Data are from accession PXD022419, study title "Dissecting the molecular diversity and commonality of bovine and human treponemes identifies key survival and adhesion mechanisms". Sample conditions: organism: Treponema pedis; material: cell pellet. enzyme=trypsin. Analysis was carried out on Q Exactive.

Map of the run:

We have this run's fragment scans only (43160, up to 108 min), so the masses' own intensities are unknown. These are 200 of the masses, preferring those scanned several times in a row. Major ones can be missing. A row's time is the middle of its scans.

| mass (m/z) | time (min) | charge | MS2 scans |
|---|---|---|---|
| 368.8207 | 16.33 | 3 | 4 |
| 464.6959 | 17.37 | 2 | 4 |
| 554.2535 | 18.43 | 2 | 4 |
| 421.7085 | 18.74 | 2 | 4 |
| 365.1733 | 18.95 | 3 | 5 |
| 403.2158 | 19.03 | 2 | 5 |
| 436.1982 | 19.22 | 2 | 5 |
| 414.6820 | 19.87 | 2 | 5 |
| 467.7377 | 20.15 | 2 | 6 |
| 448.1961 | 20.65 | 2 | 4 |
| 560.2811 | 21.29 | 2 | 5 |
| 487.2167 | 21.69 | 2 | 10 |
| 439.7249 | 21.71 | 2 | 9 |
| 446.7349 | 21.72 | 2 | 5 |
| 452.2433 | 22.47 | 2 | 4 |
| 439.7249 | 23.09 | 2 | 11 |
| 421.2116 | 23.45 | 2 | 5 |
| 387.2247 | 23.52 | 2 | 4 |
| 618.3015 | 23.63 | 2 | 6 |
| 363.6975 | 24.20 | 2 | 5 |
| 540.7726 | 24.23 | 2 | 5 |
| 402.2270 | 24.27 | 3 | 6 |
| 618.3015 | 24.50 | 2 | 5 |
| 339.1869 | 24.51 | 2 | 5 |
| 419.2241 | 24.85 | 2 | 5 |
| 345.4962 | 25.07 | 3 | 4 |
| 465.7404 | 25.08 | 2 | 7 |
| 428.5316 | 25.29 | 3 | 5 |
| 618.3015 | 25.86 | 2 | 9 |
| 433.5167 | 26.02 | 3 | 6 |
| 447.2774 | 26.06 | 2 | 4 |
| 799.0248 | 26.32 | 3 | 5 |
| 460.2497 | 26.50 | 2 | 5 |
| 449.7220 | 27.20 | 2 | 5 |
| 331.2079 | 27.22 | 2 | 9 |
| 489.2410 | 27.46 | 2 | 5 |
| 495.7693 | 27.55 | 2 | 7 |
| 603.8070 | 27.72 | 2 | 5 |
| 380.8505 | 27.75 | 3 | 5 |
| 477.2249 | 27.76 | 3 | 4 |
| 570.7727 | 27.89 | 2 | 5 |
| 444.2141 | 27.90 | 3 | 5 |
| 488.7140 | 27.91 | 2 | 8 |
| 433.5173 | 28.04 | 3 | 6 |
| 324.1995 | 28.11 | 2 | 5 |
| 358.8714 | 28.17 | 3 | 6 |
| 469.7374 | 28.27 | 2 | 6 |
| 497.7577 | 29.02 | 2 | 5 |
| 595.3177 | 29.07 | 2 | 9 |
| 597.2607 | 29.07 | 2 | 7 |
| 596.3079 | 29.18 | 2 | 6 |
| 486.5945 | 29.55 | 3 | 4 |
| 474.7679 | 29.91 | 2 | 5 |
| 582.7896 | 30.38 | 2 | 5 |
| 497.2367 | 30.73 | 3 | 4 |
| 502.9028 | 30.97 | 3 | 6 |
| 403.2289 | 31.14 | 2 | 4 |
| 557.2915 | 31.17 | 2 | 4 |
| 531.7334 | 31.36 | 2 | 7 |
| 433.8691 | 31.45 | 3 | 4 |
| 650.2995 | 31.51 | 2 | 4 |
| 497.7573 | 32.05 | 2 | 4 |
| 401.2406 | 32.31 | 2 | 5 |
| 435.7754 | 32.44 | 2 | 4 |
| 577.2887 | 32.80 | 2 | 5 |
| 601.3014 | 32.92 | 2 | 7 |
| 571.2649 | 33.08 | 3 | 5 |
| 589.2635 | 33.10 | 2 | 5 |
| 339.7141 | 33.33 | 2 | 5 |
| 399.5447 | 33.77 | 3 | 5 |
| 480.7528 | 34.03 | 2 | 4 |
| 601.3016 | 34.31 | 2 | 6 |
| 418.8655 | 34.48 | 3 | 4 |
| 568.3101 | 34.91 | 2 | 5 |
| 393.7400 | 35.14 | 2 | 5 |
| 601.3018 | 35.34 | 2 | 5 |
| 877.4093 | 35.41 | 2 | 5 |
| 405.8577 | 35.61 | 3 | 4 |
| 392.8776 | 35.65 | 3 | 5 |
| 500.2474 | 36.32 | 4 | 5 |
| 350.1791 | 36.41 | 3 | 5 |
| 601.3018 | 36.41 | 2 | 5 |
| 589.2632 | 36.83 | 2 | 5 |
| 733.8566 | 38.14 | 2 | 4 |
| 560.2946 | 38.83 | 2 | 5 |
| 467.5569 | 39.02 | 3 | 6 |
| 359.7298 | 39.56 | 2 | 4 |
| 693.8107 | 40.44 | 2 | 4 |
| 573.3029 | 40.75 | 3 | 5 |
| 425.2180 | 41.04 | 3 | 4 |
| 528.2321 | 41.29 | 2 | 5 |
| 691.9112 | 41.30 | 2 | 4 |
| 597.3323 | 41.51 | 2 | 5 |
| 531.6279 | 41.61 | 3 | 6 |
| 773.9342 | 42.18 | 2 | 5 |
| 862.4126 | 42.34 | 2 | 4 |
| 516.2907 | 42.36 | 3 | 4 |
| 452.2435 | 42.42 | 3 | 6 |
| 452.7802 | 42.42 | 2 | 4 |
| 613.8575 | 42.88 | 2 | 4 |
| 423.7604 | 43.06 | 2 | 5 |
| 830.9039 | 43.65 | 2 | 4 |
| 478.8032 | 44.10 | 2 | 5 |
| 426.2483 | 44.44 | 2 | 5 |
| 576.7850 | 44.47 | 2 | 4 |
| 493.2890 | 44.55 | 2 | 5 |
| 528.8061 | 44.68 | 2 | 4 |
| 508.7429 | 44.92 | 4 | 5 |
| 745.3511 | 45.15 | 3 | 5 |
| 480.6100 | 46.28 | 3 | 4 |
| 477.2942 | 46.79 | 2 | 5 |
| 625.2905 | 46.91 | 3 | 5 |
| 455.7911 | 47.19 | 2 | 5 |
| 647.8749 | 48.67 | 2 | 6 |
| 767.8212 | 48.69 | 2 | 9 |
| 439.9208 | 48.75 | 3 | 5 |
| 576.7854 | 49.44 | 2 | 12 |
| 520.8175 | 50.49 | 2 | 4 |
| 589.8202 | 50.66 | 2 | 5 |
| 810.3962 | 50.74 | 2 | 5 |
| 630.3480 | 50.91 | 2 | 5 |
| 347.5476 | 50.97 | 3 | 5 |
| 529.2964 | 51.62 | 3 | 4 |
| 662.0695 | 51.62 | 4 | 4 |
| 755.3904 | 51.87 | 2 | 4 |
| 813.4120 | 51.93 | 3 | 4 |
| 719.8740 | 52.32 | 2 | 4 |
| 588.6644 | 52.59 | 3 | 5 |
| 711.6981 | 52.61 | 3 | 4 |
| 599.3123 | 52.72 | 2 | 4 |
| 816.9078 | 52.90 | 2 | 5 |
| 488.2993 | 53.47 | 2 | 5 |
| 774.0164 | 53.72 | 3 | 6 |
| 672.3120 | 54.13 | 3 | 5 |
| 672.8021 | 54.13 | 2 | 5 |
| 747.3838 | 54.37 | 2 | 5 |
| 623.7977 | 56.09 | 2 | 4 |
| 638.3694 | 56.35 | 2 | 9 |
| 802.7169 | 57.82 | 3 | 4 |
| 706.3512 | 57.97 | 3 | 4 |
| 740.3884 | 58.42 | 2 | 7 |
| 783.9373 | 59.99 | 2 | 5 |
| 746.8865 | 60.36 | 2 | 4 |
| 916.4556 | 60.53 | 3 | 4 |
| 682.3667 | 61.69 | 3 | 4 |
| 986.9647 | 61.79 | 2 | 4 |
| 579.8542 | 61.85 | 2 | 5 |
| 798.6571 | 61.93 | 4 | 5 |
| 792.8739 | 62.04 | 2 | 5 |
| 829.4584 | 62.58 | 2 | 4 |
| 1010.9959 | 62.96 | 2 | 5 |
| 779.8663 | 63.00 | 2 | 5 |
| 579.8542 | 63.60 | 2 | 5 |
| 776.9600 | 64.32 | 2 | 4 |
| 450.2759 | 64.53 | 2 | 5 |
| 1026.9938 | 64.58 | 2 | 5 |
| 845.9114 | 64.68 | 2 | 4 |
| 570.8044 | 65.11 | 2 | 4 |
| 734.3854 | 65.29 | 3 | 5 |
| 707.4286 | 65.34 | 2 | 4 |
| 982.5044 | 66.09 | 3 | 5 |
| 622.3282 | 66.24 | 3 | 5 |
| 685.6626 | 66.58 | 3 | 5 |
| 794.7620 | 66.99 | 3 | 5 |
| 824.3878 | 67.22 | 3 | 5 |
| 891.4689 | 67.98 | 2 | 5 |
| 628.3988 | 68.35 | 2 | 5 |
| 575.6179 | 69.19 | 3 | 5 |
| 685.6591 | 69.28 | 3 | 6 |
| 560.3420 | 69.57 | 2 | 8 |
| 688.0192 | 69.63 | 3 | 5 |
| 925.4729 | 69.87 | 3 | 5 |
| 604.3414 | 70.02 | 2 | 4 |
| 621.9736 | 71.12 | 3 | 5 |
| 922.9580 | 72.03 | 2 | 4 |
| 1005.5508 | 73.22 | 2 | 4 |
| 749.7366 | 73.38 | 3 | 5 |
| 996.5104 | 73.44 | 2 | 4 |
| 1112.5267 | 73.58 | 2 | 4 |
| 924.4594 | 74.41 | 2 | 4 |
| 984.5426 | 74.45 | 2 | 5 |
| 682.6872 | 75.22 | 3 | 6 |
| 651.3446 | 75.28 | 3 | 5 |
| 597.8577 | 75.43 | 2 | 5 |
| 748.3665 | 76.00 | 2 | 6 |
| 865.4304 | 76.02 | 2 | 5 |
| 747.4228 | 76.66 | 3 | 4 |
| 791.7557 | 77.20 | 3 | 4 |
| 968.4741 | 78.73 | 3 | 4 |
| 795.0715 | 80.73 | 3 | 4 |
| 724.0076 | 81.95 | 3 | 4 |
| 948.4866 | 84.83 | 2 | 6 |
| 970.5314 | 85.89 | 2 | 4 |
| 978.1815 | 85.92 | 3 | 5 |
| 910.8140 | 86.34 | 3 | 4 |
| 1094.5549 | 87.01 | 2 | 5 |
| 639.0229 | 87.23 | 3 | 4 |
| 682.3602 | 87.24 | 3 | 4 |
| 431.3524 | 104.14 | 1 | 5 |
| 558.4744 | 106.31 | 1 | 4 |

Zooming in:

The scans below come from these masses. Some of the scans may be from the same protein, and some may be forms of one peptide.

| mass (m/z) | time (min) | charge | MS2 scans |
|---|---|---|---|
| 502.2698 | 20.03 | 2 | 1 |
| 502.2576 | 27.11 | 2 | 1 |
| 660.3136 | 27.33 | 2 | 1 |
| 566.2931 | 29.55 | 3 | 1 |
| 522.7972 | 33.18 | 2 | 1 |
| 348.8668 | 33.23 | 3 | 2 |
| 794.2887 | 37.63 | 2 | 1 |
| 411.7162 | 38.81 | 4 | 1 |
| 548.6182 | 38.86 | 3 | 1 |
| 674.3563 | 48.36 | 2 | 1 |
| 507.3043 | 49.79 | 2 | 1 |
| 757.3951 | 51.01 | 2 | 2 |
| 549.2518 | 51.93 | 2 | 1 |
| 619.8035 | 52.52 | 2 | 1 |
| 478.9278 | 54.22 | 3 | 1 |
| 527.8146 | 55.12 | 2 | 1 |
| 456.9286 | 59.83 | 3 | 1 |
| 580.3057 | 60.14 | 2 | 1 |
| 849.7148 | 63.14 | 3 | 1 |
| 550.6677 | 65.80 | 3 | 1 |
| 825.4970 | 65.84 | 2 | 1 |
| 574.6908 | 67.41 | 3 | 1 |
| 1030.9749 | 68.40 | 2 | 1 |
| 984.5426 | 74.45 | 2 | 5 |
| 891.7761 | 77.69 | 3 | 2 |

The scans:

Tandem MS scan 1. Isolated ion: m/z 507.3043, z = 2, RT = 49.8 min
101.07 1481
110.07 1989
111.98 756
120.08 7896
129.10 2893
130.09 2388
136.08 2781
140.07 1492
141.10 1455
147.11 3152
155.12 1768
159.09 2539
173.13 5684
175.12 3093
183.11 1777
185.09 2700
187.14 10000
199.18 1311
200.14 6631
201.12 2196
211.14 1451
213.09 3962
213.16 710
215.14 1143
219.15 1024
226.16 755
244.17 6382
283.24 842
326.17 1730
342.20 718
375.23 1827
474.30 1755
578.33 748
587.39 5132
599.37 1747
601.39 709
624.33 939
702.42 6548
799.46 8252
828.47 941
Match: TLPDLVSLR
Match confidence: almost certain
Other candidates: none
Annotation: 175.12 = y1, 187.14 = a2, 215.14 = b2, 326.17 = int. LPD, 375.23 = y3, 474.30 = y4, 587.39 = y5, 702.42 = y6, 799.46 = y7

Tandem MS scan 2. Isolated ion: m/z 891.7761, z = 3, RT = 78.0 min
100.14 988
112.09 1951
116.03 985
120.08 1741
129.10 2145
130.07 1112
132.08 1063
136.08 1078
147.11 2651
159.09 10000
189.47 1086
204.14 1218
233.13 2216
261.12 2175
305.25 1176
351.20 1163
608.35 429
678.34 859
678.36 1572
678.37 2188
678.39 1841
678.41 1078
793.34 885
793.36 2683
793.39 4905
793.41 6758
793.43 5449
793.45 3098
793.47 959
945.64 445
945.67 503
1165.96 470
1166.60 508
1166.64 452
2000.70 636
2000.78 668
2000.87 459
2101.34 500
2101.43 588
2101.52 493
Match: EKTDEELFDLTWPYIANSGIFGK
Match confidence: highly likely
Other candidates: none
Annotation: 120.08 = immonium F, 129.10 = y1-H2O, 136.08 = immonium Y, 147.11 = y1, 159.09 = immonium W, 204.14 = y2, 351.20 = y3, 608.35 = y6, 793.43 = y8, 1166.60 = y11

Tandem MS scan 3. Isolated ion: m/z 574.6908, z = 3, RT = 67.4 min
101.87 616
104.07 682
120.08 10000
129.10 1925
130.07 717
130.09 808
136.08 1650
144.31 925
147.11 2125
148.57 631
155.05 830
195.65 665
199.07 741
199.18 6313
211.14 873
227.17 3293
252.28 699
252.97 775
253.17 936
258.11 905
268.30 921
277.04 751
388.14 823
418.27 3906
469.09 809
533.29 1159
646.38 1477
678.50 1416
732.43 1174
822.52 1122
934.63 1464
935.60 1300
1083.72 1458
Match: ILLRPLIDAAIDTGLK
Match confidence: highly likely
Other candidates: none
Annotation: 129.10 = y1-H2O, 130.09 = y1-NH3, 147.11 = y1, 199.18 = a2, 227.17 = b2, 258.11 = int. DAA, 418.27 = y4, 533.29 = y5, 646.38 = y6

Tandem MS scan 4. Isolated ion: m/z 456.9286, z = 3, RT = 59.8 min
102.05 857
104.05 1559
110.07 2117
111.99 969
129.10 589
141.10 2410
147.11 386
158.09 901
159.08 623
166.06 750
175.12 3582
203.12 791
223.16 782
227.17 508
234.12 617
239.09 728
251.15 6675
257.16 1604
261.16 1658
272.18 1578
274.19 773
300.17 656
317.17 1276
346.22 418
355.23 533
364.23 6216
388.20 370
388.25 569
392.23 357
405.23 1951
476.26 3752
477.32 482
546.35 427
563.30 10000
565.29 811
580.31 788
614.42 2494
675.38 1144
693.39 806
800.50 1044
Match: LHLLSEISAMVR
Match confidence: almost certain
Other candidates: none
Annotation: 102.05 = immonium E, 104.05 = immonium M, 110.07 = immonium H, 158.09 = y1-NH3, 159.08 = int. SA, 175.12 = y1, 223.16 = a2, 227.17 = int. LL, 251.15 = b2, 257.16 = y2-NH3, 274.19 = y2, 346.22 = b3-H2O, 364.23 = b3, 388.20 = y3-NH3, 405.23 = y3, 476.26 = y4, 477.32 = b4, 563.30 = y5, 675.38 = b6-H2O, 693.39 = b6

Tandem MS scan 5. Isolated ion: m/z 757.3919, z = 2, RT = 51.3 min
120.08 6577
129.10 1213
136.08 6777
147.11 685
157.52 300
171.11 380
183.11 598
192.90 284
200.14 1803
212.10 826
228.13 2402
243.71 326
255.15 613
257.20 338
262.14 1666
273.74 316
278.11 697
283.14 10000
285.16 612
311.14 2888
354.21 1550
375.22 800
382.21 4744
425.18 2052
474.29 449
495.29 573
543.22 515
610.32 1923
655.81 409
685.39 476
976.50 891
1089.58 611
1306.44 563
Match: FYNLGYPGGAVIDK
Match confidence: almost certain
Other candidates: none
Annotation: 120.08 = immonium F, 129.10 = y1-H2O, 136.08 = immonium Y, 147.11 = y1, 171.11 = int. LG, 200.14 = int. NL-CO, 212.10 = int. PGG, 228.13 = int. NL, 262.14 = y2, 278.11 = int. YN, 283.14 = a2, 285.16 = int. NLG, 311.14 = b2, 375.22 = y3, 382.21 = int. PGGAV, 425.18 = b3, 474.29 = y4, 495.29 = int. PGGAVI, 976.50 = y10, 1089.58 = y11

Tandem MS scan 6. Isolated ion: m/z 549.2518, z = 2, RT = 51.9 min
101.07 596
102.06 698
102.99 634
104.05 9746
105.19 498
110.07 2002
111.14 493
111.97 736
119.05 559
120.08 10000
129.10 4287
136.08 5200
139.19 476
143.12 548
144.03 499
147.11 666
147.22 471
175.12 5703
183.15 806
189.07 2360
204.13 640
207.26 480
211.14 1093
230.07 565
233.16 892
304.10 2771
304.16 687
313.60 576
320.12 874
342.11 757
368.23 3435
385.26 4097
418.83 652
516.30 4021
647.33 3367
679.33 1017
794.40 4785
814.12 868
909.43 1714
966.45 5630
Match: MGDFMMPIR
Match confidence: almost certain
Other candidates: none
Annotation: 104.05 = immonium M, 120.08 = immonium F, 175.12 = y1, 183.15 = int. PI-CO, 189.07 = b2, 211.14 = int. PI, 304.10 = b3, 320.12 = int. GDF, 368.23 = y3-NH3, 385.26 = y3, 516.30 = y4, 647.33 = y5, 794.40 = y6, 909.43 = y7, 966.45 = y8

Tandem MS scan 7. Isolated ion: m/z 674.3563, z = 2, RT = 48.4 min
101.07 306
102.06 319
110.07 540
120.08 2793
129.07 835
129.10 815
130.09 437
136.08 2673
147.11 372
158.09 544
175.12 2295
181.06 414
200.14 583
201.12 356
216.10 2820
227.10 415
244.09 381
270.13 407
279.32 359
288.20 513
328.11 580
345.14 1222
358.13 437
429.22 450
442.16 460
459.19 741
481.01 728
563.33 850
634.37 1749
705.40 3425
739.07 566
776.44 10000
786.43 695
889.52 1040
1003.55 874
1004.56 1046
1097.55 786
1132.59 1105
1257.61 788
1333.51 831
Match: TNENIAAAFQLR
Match confidence: almost certain
Other candidates: none
Annotation: 101.07 = immonium Q, 102.06 = immonium E, 120.08 = immonium F, 158.09 = y1-NH3, 175.12 = y1, 216.10 = b2, 244.09 = int. NE, 288.20 = y2, 328.11 = b3-NH3, 345.14 = b3, 358.13 = int. NEN, 442.16 = b4-NH3, 459.19 = b4, 563.33 = y4, 634.37 = y5, 705.40 = y6, 776.44 = y7, 889.52 = y8, 1132.59 = y10

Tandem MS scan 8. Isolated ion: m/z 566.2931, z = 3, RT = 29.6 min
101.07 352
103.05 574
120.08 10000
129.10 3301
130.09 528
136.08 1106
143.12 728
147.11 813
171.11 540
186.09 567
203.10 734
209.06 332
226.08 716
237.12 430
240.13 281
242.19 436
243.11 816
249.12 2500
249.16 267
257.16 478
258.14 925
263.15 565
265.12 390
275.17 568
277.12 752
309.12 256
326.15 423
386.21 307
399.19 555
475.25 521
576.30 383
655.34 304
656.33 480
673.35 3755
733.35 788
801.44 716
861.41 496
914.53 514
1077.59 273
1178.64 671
Match: FENQTYLKPTAEQK
Match confidence: almost certain
Other candidates: none
Annotation: 101.07 = immonium Q, 120.08 = immonium F, 129.10 = y1-H2O, 130.09 = y1-NH3, 136.08 = immonium Y, 147.11 = y1, 237.12 = int. TY-CO, 242.19 = int. LK, 243.11 = int. NQ, 249.12 = a2, 257.16 = y2-H2O, 258.14 = y2-NH3, 265.12 = int. TY, 275.17 = y2, 277.12 = b2, 386.21 = y3-H2O, 399.19 = int. PTAE, 475.25 = y4, 576.30 = y5, 655.34 = y6-H2O, 656.33 = y6-NH3, 673.35 = y6, 801.44 = y7, 914.53 = y8, 1077.59 = y9, 1178.64 = y10

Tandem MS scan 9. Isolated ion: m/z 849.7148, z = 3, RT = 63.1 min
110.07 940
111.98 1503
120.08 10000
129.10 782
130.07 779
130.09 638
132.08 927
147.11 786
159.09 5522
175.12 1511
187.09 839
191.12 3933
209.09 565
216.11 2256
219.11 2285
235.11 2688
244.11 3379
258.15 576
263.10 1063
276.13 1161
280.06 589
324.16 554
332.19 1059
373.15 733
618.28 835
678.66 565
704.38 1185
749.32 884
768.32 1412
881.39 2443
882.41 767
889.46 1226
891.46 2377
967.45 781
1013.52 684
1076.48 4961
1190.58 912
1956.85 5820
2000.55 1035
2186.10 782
Match: AFGWEPPEFC(cam)HLPMVMGNDGQK
Match confidence: highly likely
Other candidates: none
Annotation: 110.07 = immonium H, 120.08 = immonium F, 129.10 = y1-H2O, 130.09 = y1-NH3, 147.11 = y1, 159.09 = immonium W, 191.12 = a2, 216.11 = int. GW-CO, 219.11 = b2, 244.11 = int. GW, 258.15 = y2-NH3, 276.13 = b3, 324.16 = int. EPP, 332.19 = y3, 373.15 = int. GWE, 618.28 = y6, 749.32 = y7, 1076.48 = y10, 1956.85 = y17

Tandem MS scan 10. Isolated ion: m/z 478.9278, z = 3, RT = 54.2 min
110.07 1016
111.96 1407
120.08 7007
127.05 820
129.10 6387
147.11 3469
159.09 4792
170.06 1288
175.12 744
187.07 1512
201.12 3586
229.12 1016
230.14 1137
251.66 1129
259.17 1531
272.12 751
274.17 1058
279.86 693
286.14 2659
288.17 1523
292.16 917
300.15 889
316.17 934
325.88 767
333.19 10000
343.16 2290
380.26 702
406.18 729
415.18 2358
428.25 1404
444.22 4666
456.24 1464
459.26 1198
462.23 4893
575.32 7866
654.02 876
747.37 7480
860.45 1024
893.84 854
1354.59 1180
Match: FKDALLGDIEWK
Match confidence: almost certain
Other candidates: none
Annotation: 120.08 = immonium F, 129.10 = y1-H2O, 147.11 = y1, 159.09 = immonium W, 187.07 = int. DA, 201.12 = int. DI-CO, 229.12 = int. DI, 286.14 = int. LGD, 300.15 = int. DAL, 316.17 = y2-NH3, 333.19 = y2, 415.18 = int. GDIE, 428.25 = int. KDAL, 444.22 = b4-H2O, 462.23 = b4, 575.32 = b5, 747.37 = y6, 860.45 = b8

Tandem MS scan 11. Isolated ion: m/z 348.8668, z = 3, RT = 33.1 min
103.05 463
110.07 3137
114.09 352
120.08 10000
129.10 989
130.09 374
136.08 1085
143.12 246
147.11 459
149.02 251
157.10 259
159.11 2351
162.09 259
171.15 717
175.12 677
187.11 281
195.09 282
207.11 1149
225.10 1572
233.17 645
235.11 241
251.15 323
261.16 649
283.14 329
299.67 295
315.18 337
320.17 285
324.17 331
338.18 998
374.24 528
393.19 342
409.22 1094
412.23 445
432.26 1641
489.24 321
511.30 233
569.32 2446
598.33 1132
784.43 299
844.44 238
Match: LFSVSHLNK
Match confidence: almost certain
Other candidates: none
Annotation: 110.07 = immonium H, 120.08 = immonium F, 129.10 = y1-H2O, 130.09 = y1-NH3, 147.11 = y1, 159.11 = int. SV-CO, 187.11 = int. SV, 207.11 = int. FS-CO, 225.10 = int. SH, 233.17 = a2, 235.11 = int. FS, 251.15 = int. HL, 299.67 = y5++, 320.17 = int. SHL-H2O, 324.17 = int. VSH, 338.18 = int. SHL, 374.24 = y3, 511.30 = y4, 598.33 = y5, 784.43 = b7

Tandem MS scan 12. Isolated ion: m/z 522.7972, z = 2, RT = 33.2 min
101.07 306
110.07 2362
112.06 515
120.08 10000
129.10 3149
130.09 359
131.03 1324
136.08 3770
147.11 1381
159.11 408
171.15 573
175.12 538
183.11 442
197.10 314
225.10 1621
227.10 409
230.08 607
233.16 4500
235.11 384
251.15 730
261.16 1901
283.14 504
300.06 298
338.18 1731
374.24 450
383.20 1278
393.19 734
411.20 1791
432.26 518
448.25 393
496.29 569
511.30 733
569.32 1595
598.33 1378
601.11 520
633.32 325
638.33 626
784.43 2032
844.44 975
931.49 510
The same neutral mass as scan 11, in a different charge state and at about the same time. Shared peaks include scan 11's b7, y1, y3, y4 and y5.
Match: LFSVSHLNK
Match confidence: almost certain
Other candidates: none
Annotation: 110.07 = immonium H, 120.08 = immonium F, 129.10 = y1-H2O, 130.09 = y1-NH3, 147.11 = y1, 197.10 = int. SH-CO, 225.10 = int. SH, 233.16 = a2, 235.11 = int. FS, 251.15 = int. HL, 261.16 = b2, 338.18 = int. SHL, 374.24 = y3, 411.20 = int. SVSH, 511.30 = y4, 598.33 = y5, 784.43 = b7, 931.49 = y8

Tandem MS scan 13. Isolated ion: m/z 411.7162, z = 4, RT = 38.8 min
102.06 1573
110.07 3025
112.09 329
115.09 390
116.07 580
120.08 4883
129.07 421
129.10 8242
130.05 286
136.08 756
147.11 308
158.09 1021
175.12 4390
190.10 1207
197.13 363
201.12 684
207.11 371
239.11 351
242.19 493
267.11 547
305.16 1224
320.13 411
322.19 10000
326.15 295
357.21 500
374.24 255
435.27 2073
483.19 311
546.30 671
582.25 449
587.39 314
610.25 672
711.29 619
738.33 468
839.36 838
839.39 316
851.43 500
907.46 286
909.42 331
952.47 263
Match: IKDLDEHTAGEIFR
Match confidence: almost certain
Other candidates: none
Annotation: 102.06 = immonium E, 110.07 = immonium H, 112.09 = immonium R-NH3, 120.08 = immonium F, 129.07 = int. AG, 158.09 = y1-NH3, 175.12 = y1, 239.11 = int. HT, 242.19 = b2, 267.11 = int. EH, 305.16 = y2-NH3, 322.19 = y2, 357.21 = b3, 435.27 = y3, 546.30 = y4-H2O, 851.43 = b7, 952.47 = b8

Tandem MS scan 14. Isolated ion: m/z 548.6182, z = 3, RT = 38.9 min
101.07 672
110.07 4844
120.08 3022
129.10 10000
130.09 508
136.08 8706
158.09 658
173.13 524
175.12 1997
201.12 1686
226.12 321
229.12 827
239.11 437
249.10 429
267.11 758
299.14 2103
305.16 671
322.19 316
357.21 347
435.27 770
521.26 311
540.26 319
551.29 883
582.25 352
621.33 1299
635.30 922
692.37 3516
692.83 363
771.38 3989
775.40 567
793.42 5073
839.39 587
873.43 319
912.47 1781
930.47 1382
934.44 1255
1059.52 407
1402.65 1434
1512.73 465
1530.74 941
Same neutral mass as scan 13, in a different charge state and at about the same time. Shared peaks include that scan's b3, y1, y2 and y3.
Match: IKDLDEHTAGEIFR
Match confidence: almost certain
Other candidates: none
Annotation: 110.07 = immonium H, 120.08 = immonium F, 158.09 = y1-NH3, 175.12 = y1, 201.12 = int. DL-CO, 229.12 = int. DL, 239.11 = int. HT, 249.10 = int. EH-H2O, 267.11 = int. EH, 305.16 = y2-NH3, 322.19 = y2, 357.21 = b3, 435.27 = y3, 521.26 = y9-H2O++, 621.33 = y5, 635.30 = y11-H2O++, 692.37 = y6, 692.83 = y12-H2O++, 775.40 = y7-H2O, 793.42 = y7, 912.47 = y8-H2O, 930.47 = y8, 1059.52 = y9, 1402.65 = y12, 1512.73 = y13-H2O, 1530.74 = y13

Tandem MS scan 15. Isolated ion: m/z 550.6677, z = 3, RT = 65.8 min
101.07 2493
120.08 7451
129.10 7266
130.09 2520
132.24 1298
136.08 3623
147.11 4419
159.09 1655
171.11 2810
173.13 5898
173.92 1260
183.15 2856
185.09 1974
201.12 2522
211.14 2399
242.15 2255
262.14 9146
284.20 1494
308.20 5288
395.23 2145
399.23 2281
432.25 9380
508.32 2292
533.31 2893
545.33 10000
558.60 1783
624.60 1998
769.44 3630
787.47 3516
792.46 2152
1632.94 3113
Match: ISPPLVGSIQILGIDK
Match confidence: highly likely
Other candidates: none
Annotation: 101.07 = immonium Q, 129.10 = y1-H2O, 130.09 = y1-NH3, 147.11 = y1, 171.11 = int. LG, 173.13 = a2, 183.15 = int. PL-CO, 185.09 = int. SP, 201.12 = b2, 211.14 = int. PL, 242.15 = int. IQ, 262.14 = y2, 284.20 = int. ILG, 308.20 = int. PPL, 395.23 = b4, 432.25 = y4, 508.32 = b5, 545.33 = y5, 769.44 = y7-NH3

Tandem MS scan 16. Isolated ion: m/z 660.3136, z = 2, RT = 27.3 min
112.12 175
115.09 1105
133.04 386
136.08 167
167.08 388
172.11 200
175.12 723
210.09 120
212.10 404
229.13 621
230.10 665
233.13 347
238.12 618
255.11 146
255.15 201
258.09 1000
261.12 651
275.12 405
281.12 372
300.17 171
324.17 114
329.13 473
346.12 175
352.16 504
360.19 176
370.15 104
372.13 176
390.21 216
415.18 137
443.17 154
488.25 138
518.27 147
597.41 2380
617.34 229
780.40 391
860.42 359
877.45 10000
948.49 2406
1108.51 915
Match: GGPC(cam)APYVQSQR
Match confidence: almost certain
Other candidates: none
Annotation: 133.04 = immonium C(cam), 136.08 = immonium Y, 175.12 = y1, 212.10 = b3, 230.10 = int. PC(cam)-CO, 233.13 = int. PY-CO, 258.09 = int. PC(cam), 261.12 = int. PY, 329.13 = int. PC(cam)A, 360.19 = int. PYV, 372.13 = b4, 390.21 = y3, 415.18 = a5, 443.17 = b5, 488.25 = int. PYVQ, 518.27 = y4, 617.34 = y5, 780.40 = y6, 860.42 = y7-NH3, 877.45 = y7, 948.49 = y8, 1108.51 = y9

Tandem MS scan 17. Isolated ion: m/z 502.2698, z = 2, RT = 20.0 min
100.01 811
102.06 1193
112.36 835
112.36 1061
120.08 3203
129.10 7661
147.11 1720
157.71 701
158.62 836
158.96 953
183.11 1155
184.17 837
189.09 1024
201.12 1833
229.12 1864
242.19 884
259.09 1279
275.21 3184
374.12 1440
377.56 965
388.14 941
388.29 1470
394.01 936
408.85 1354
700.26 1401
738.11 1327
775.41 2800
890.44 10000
Match: IDEEELKK
Match confidence: almost certain
Other candidates: none
Annotation: 102.06 = immonium E, 129.10 = y1-H2O, 147.11 = y1, 201.12 = a2, 229.12 = b2, 242.19 = int. LK, 259.09 = int. EE, 275.21 = y2, 374.12 = int. DEE, 388.14 = int. EEE, 388.29 = y3, 775.41 = y6, 890.44 = y7

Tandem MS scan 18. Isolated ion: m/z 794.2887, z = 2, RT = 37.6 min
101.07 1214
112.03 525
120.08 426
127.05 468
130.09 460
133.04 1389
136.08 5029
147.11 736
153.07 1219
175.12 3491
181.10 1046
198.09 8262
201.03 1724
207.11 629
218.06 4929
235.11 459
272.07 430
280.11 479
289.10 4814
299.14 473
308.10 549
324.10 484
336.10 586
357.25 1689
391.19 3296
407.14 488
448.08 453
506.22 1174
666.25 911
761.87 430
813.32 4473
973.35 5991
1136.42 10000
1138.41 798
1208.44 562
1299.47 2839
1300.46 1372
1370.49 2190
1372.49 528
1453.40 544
Match: GC(cam)AYYC(cam)FC(cam)DSER
Match confidence: almost certain
Other candidates: none
Annotation: 120.08 = immonium F, 133.04 = immonium C(cam), 136.08 = immonium Y, 175.12 = y1, 207.11 = int. AY-CO, 218.06 = b2, 235.11 = int. AY, 280.11 = int. C(cam)F-CO, 289.10 = b3, 308.10 = int. C(cam)F, 324.10 = int. YC(cam), 391.19 = y3, 506.22 = y4, 666.25 = y5, 813.32 = y6, 973.35 = y7, 1136.42 = y8, 1299.47 = y9

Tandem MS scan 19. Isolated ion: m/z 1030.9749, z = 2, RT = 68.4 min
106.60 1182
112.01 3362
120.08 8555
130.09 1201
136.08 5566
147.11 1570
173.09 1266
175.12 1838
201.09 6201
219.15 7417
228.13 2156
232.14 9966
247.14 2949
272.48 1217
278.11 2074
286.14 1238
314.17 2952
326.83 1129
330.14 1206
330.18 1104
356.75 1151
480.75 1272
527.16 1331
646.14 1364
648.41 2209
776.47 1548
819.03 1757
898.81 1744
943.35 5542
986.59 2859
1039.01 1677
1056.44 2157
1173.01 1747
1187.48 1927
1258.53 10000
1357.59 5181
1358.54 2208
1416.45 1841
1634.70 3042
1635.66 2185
Match: EAIINYVAMLGC(cam)SYEDGR
Match confidence: almost certain
Other candidates: none
Annotation: 136.08 = immonium Y, 173.09 = a2, 175.12 = y1, 201.09 = b2, 228.13 = int. IN, 232.14 = y2, 278.11 = int. NY, 314.17 = b3, 330.14 = y3-NH3, 943.35 = y8, 1056.44 = y9, 1187.48 = y10, 1258.53 = y11, 1357.59 = y12, 1634.70 = y14

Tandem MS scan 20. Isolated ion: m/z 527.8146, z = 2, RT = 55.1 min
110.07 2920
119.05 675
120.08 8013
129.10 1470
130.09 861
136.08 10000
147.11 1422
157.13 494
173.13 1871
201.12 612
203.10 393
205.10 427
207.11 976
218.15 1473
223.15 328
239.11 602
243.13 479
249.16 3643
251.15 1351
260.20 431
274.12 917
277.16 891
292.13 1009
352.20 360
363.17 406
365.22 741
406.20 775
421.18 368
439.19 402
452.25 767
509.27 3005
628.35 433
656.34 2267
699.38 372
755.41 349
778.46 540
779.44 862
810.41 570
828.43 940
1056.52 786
Match: YIELYILK
Match confidence: almost certain
Other candidates: none
Annotation: 129.10 = y1-H2O, 130.09 = y1-NH3, 136.08 = immonium Y, 147.11 = y1, 249.16 = a2, 260.20 = y2, 277.16 = b2, 406.20 = b3
Further peaks fit a co-eluting peptide: YLLHTAEVFGSFAK (3+, m/z 528.28): 218.15 = y2, 365.22 = y3, 452.25 = y4, 509.27 = y5, 628.35 = b5, 656.34 = y6, 699.38 = b6, 755.41 = y7, 828.43 = b7

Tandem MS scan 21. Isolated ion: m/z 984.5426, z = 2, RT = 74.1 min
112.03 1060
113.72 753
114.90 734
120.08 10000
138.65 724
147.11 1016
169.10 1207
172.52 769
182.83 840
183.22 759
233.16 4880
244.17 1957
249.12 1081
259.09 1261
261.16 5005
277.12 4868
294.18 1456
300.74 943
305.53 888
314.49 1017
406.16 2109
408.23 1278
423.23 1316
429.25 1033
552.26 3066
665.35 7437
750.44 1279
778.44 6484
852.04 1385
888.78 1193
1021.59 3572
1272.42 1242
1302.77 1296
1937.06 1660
Match: FLFEEPAIPPVEEIIPK
Match confidence: highly likely
Other candidates: none
Annotation: 120.08 = immonium F, 147.11 = y1, 233.16 = a2, 244.17 = y2, 261.16 = b2, 294.18 = int. PPV, 406.16 = int. FEE, 408.23 = b3, 423.23 = int. PPVE, 552.26 = int. PPVEE, 665.35 = int. PPVEEI, 1021.59 = y9, 1302.77 = y12

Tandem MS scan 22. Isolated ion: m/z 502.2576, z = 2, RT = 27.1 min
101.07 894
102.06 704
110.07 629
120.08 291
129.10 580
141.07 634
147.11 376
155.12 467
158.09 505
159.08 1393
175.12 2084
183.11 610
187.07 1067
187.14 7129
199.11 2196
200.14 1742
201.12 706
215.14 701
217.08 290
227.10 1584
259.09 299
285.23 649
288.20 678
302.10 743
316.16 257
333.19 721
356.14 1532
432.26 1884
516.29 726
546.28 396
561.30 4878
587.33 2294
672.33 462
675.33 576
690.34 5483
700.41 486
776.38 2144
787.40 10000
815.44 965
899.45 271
Match: NLTEEEIR
Match confidence: highly likely
Other candidates: none
Annotation: 102.06 = immonium E, 158.09 = y1-NH3, 175.12 = y1, 200.14 = a2, 288.20 = y2, 546.28 = y4, 675.33 = y5, 776.38 = y6

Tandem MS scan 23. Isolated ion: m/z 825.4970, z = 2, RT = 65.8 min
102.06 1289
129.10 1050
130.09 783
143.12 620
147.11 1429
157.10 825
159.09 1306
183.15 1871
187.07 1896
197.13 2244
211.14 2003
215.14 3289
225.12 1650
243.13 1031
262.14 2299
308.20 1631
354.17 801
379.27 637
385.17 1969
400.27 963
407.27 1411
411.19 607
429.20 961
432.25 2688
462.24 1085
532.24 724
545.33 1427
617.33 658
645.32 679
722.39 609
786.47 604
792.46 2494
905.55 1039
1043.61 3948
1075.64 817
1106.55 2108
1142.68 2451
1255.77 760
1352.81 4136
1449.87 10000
The same neutral mass as scan 15, at another charge and at about the same time. Shared peaks include scan 15's y1, y2, y4 and y5.
Match: ISPPLVGSIQILGIDK
Match confidence: almost certain
Other candidates: none
Annotation: 129.10 = y1-H2O, 130.09 = y1-NH3, 147.11 = y1, 157.10 = int. VG, 183.15 = int. PL-CO, 211.14 = int. PL, 262.14 = y2, 308.20 = int. PPL, 407.27 = int. PPLV, 432.25 = y4, 545.33 = y5, 786.47 = y7, 1043.61 = y10, 1142.68 = y11, 1255.77 = y12, 1352.81 = y13, 1449.87 = y14
Further peaks fit a co-eluting peptide: EIEGIPTADFLWEK (2+, m/z 824.42): 243.13 = b2, 429.20 = b4, 462.24 = y3, 722.39 = y5, 1106.55 = y9

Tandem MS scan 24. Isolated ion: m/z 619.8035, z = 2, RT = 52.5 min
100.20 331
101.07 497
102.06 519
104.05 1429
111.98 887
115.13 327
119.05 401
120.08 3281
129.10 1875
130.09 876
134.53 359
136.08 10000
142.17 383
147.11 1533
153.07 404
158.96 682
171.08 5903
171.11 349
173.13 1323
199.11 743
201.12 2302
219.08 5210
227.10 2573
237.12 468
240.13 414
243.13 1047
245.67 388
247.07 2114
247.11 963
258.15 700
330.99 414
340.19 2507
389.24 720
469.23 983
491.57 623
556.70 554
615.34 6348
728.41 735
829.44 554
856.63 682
Match: DMYTLPELEK
Match confidence: almost certain
Other candidates: none
Annotation: 102.06 = immonium E, 104.05 = immonium M, 129.10 = y1-H2O, 130.09 = y1-NH3, 136.08 = immonium Y, 147.11 = y1, 199.11 = int. PE-CO, 219.08 = a2, 227.10 = int. PE, 243.13 = int. EL, 247.07 = b2, 258.15 = y2-H2O, 340.19 = int. LPE, 389.24 = y3, 469.23 = int. PELE, 615.34 = y5

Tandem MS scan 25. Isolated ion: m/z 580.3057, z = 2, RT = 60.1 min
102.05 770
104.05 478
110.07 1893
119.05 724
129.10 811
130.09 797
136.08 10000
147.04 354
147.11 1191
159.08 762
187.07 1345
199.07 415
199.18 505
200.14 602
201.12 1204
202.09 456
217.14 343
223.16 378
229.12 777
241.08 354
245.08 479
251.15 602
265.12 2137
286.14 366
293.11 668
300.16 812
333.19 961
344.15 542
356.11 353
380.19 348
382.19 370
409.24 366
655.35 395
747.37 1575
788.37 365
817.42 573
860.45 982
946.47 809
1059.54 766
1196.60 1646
Against scan 10, the neutral mass is about 275.16 Da lighter. Shared peaks include scan 10's y1, y2 and y6. Moved by the same mass: scan 10's b4 to 187.07 (b2 here), b5 to 300.16 (b3 here).
Match: DALLGDIEWK
Match confidence: almost certain
Other candidates: none
Annotation: 102.05 = immonium E, 129.10 = y1-H2O, 130.09 = y1-NH3, 147.11 = y1, 159.08 = a2, 187.07 = b2, 286.14 = int. LGD, 300.16 = b3, 333.19 = y2, 747.37 = y6, 860.45 = y7

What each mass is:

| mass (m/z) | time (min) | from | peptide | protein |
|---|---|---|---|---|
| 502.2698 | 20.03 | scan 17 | IDEEELKK | gltX |
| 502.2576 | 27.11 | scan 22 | NLTEEEIR | gltX |
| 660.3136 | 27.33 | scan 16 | GGPC(cam)APYVQSQR | gltX |
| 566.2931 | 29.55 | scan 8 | FENQTYLKPTAEQK | gltX |
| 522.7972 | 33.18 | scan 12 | LFSVSHLNK | gltX |
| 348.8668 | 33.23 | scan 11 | LFSVSHLNK | gltX |
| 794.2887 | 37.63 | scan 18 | GC(cam)AYYC(cam)FC(cam)DSER | gltX |
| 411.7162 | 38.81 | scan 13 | IKDLDEHTAGEIFR | gltX |
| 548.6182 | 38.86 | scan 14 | IKDLDEHTAGEIFR | gltX |
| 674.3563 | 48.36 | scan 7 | TNENIAAAFQLR | gcp |
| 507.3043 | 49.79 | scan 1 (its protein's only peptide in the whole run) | TLPDLVSLR | Uncharacterized protein (S5ZNJ9) (rests on one peptide) |
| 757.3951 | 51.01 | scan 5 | FYNLGYPGGAVIDK | gcp |
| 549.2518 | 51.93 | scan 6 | MGDFMMPIR | gltX |
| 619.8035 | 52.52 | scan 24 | DMYTLPELEK | gltX |
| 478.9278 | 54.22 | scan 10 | FKDALLGDIEWK | gltX |
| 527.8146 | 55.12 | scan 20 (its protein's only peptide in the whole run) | YIELYILK | Uncharacterized protein (A0A0B7GW28) (rests on one peptide) |
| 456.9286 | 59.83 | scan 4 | LHLLSEISAMVR | gltX |
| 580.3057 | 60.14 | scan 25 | DALLGDIEWK | gltX |
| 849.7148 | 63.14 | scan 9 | AFGWEPPEFC(cam)HLPMVMGNDGQK | gltX |
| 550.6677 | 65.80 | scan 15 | ISPPLVGSIQILGIDK | gltX |
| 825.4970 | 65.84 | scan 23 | ISPPLVGSIQILGIDK | gltX |
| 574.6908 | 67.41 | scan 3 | ILLRPLIDAAIDTGLK | gcp |
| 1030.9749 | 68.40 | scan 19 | EAIINYVAMLGC(cam)SYEDGR | gltX |
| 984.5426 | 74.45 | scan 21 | FLFEEPAIPPVEEIIPK | gltX |
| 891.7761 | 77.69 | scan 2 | EKTDEELFDLTWPYIANSGIFGK | gltX |

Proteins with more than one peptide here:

- Scans 2, 4, 6, 8, 9, 10, 11, 12, 13, 14, 15, 16, 17, 18, 19, 21, 22, 23, 24 and 25: 17 peptides of Glutamate--tRNA ligase (gltX, S5ZYS3, Treponema pedis). These scans cover residues 75-86, 101-112, 135-142, 165-176, 230-251, 272-308, 328-358, 363-376, 390-418, 439-452, 462-470 and 478-493 of its 506 residues.
- Scans 3, 5 and 7: 3 peptides of tRNA N6-adenosine threonylcarbamoyltransferase (gcp, S5ZTY0, Treponema pedis). These scans cover residues 171-184, 234-245 and 249-264 of its 338 residues.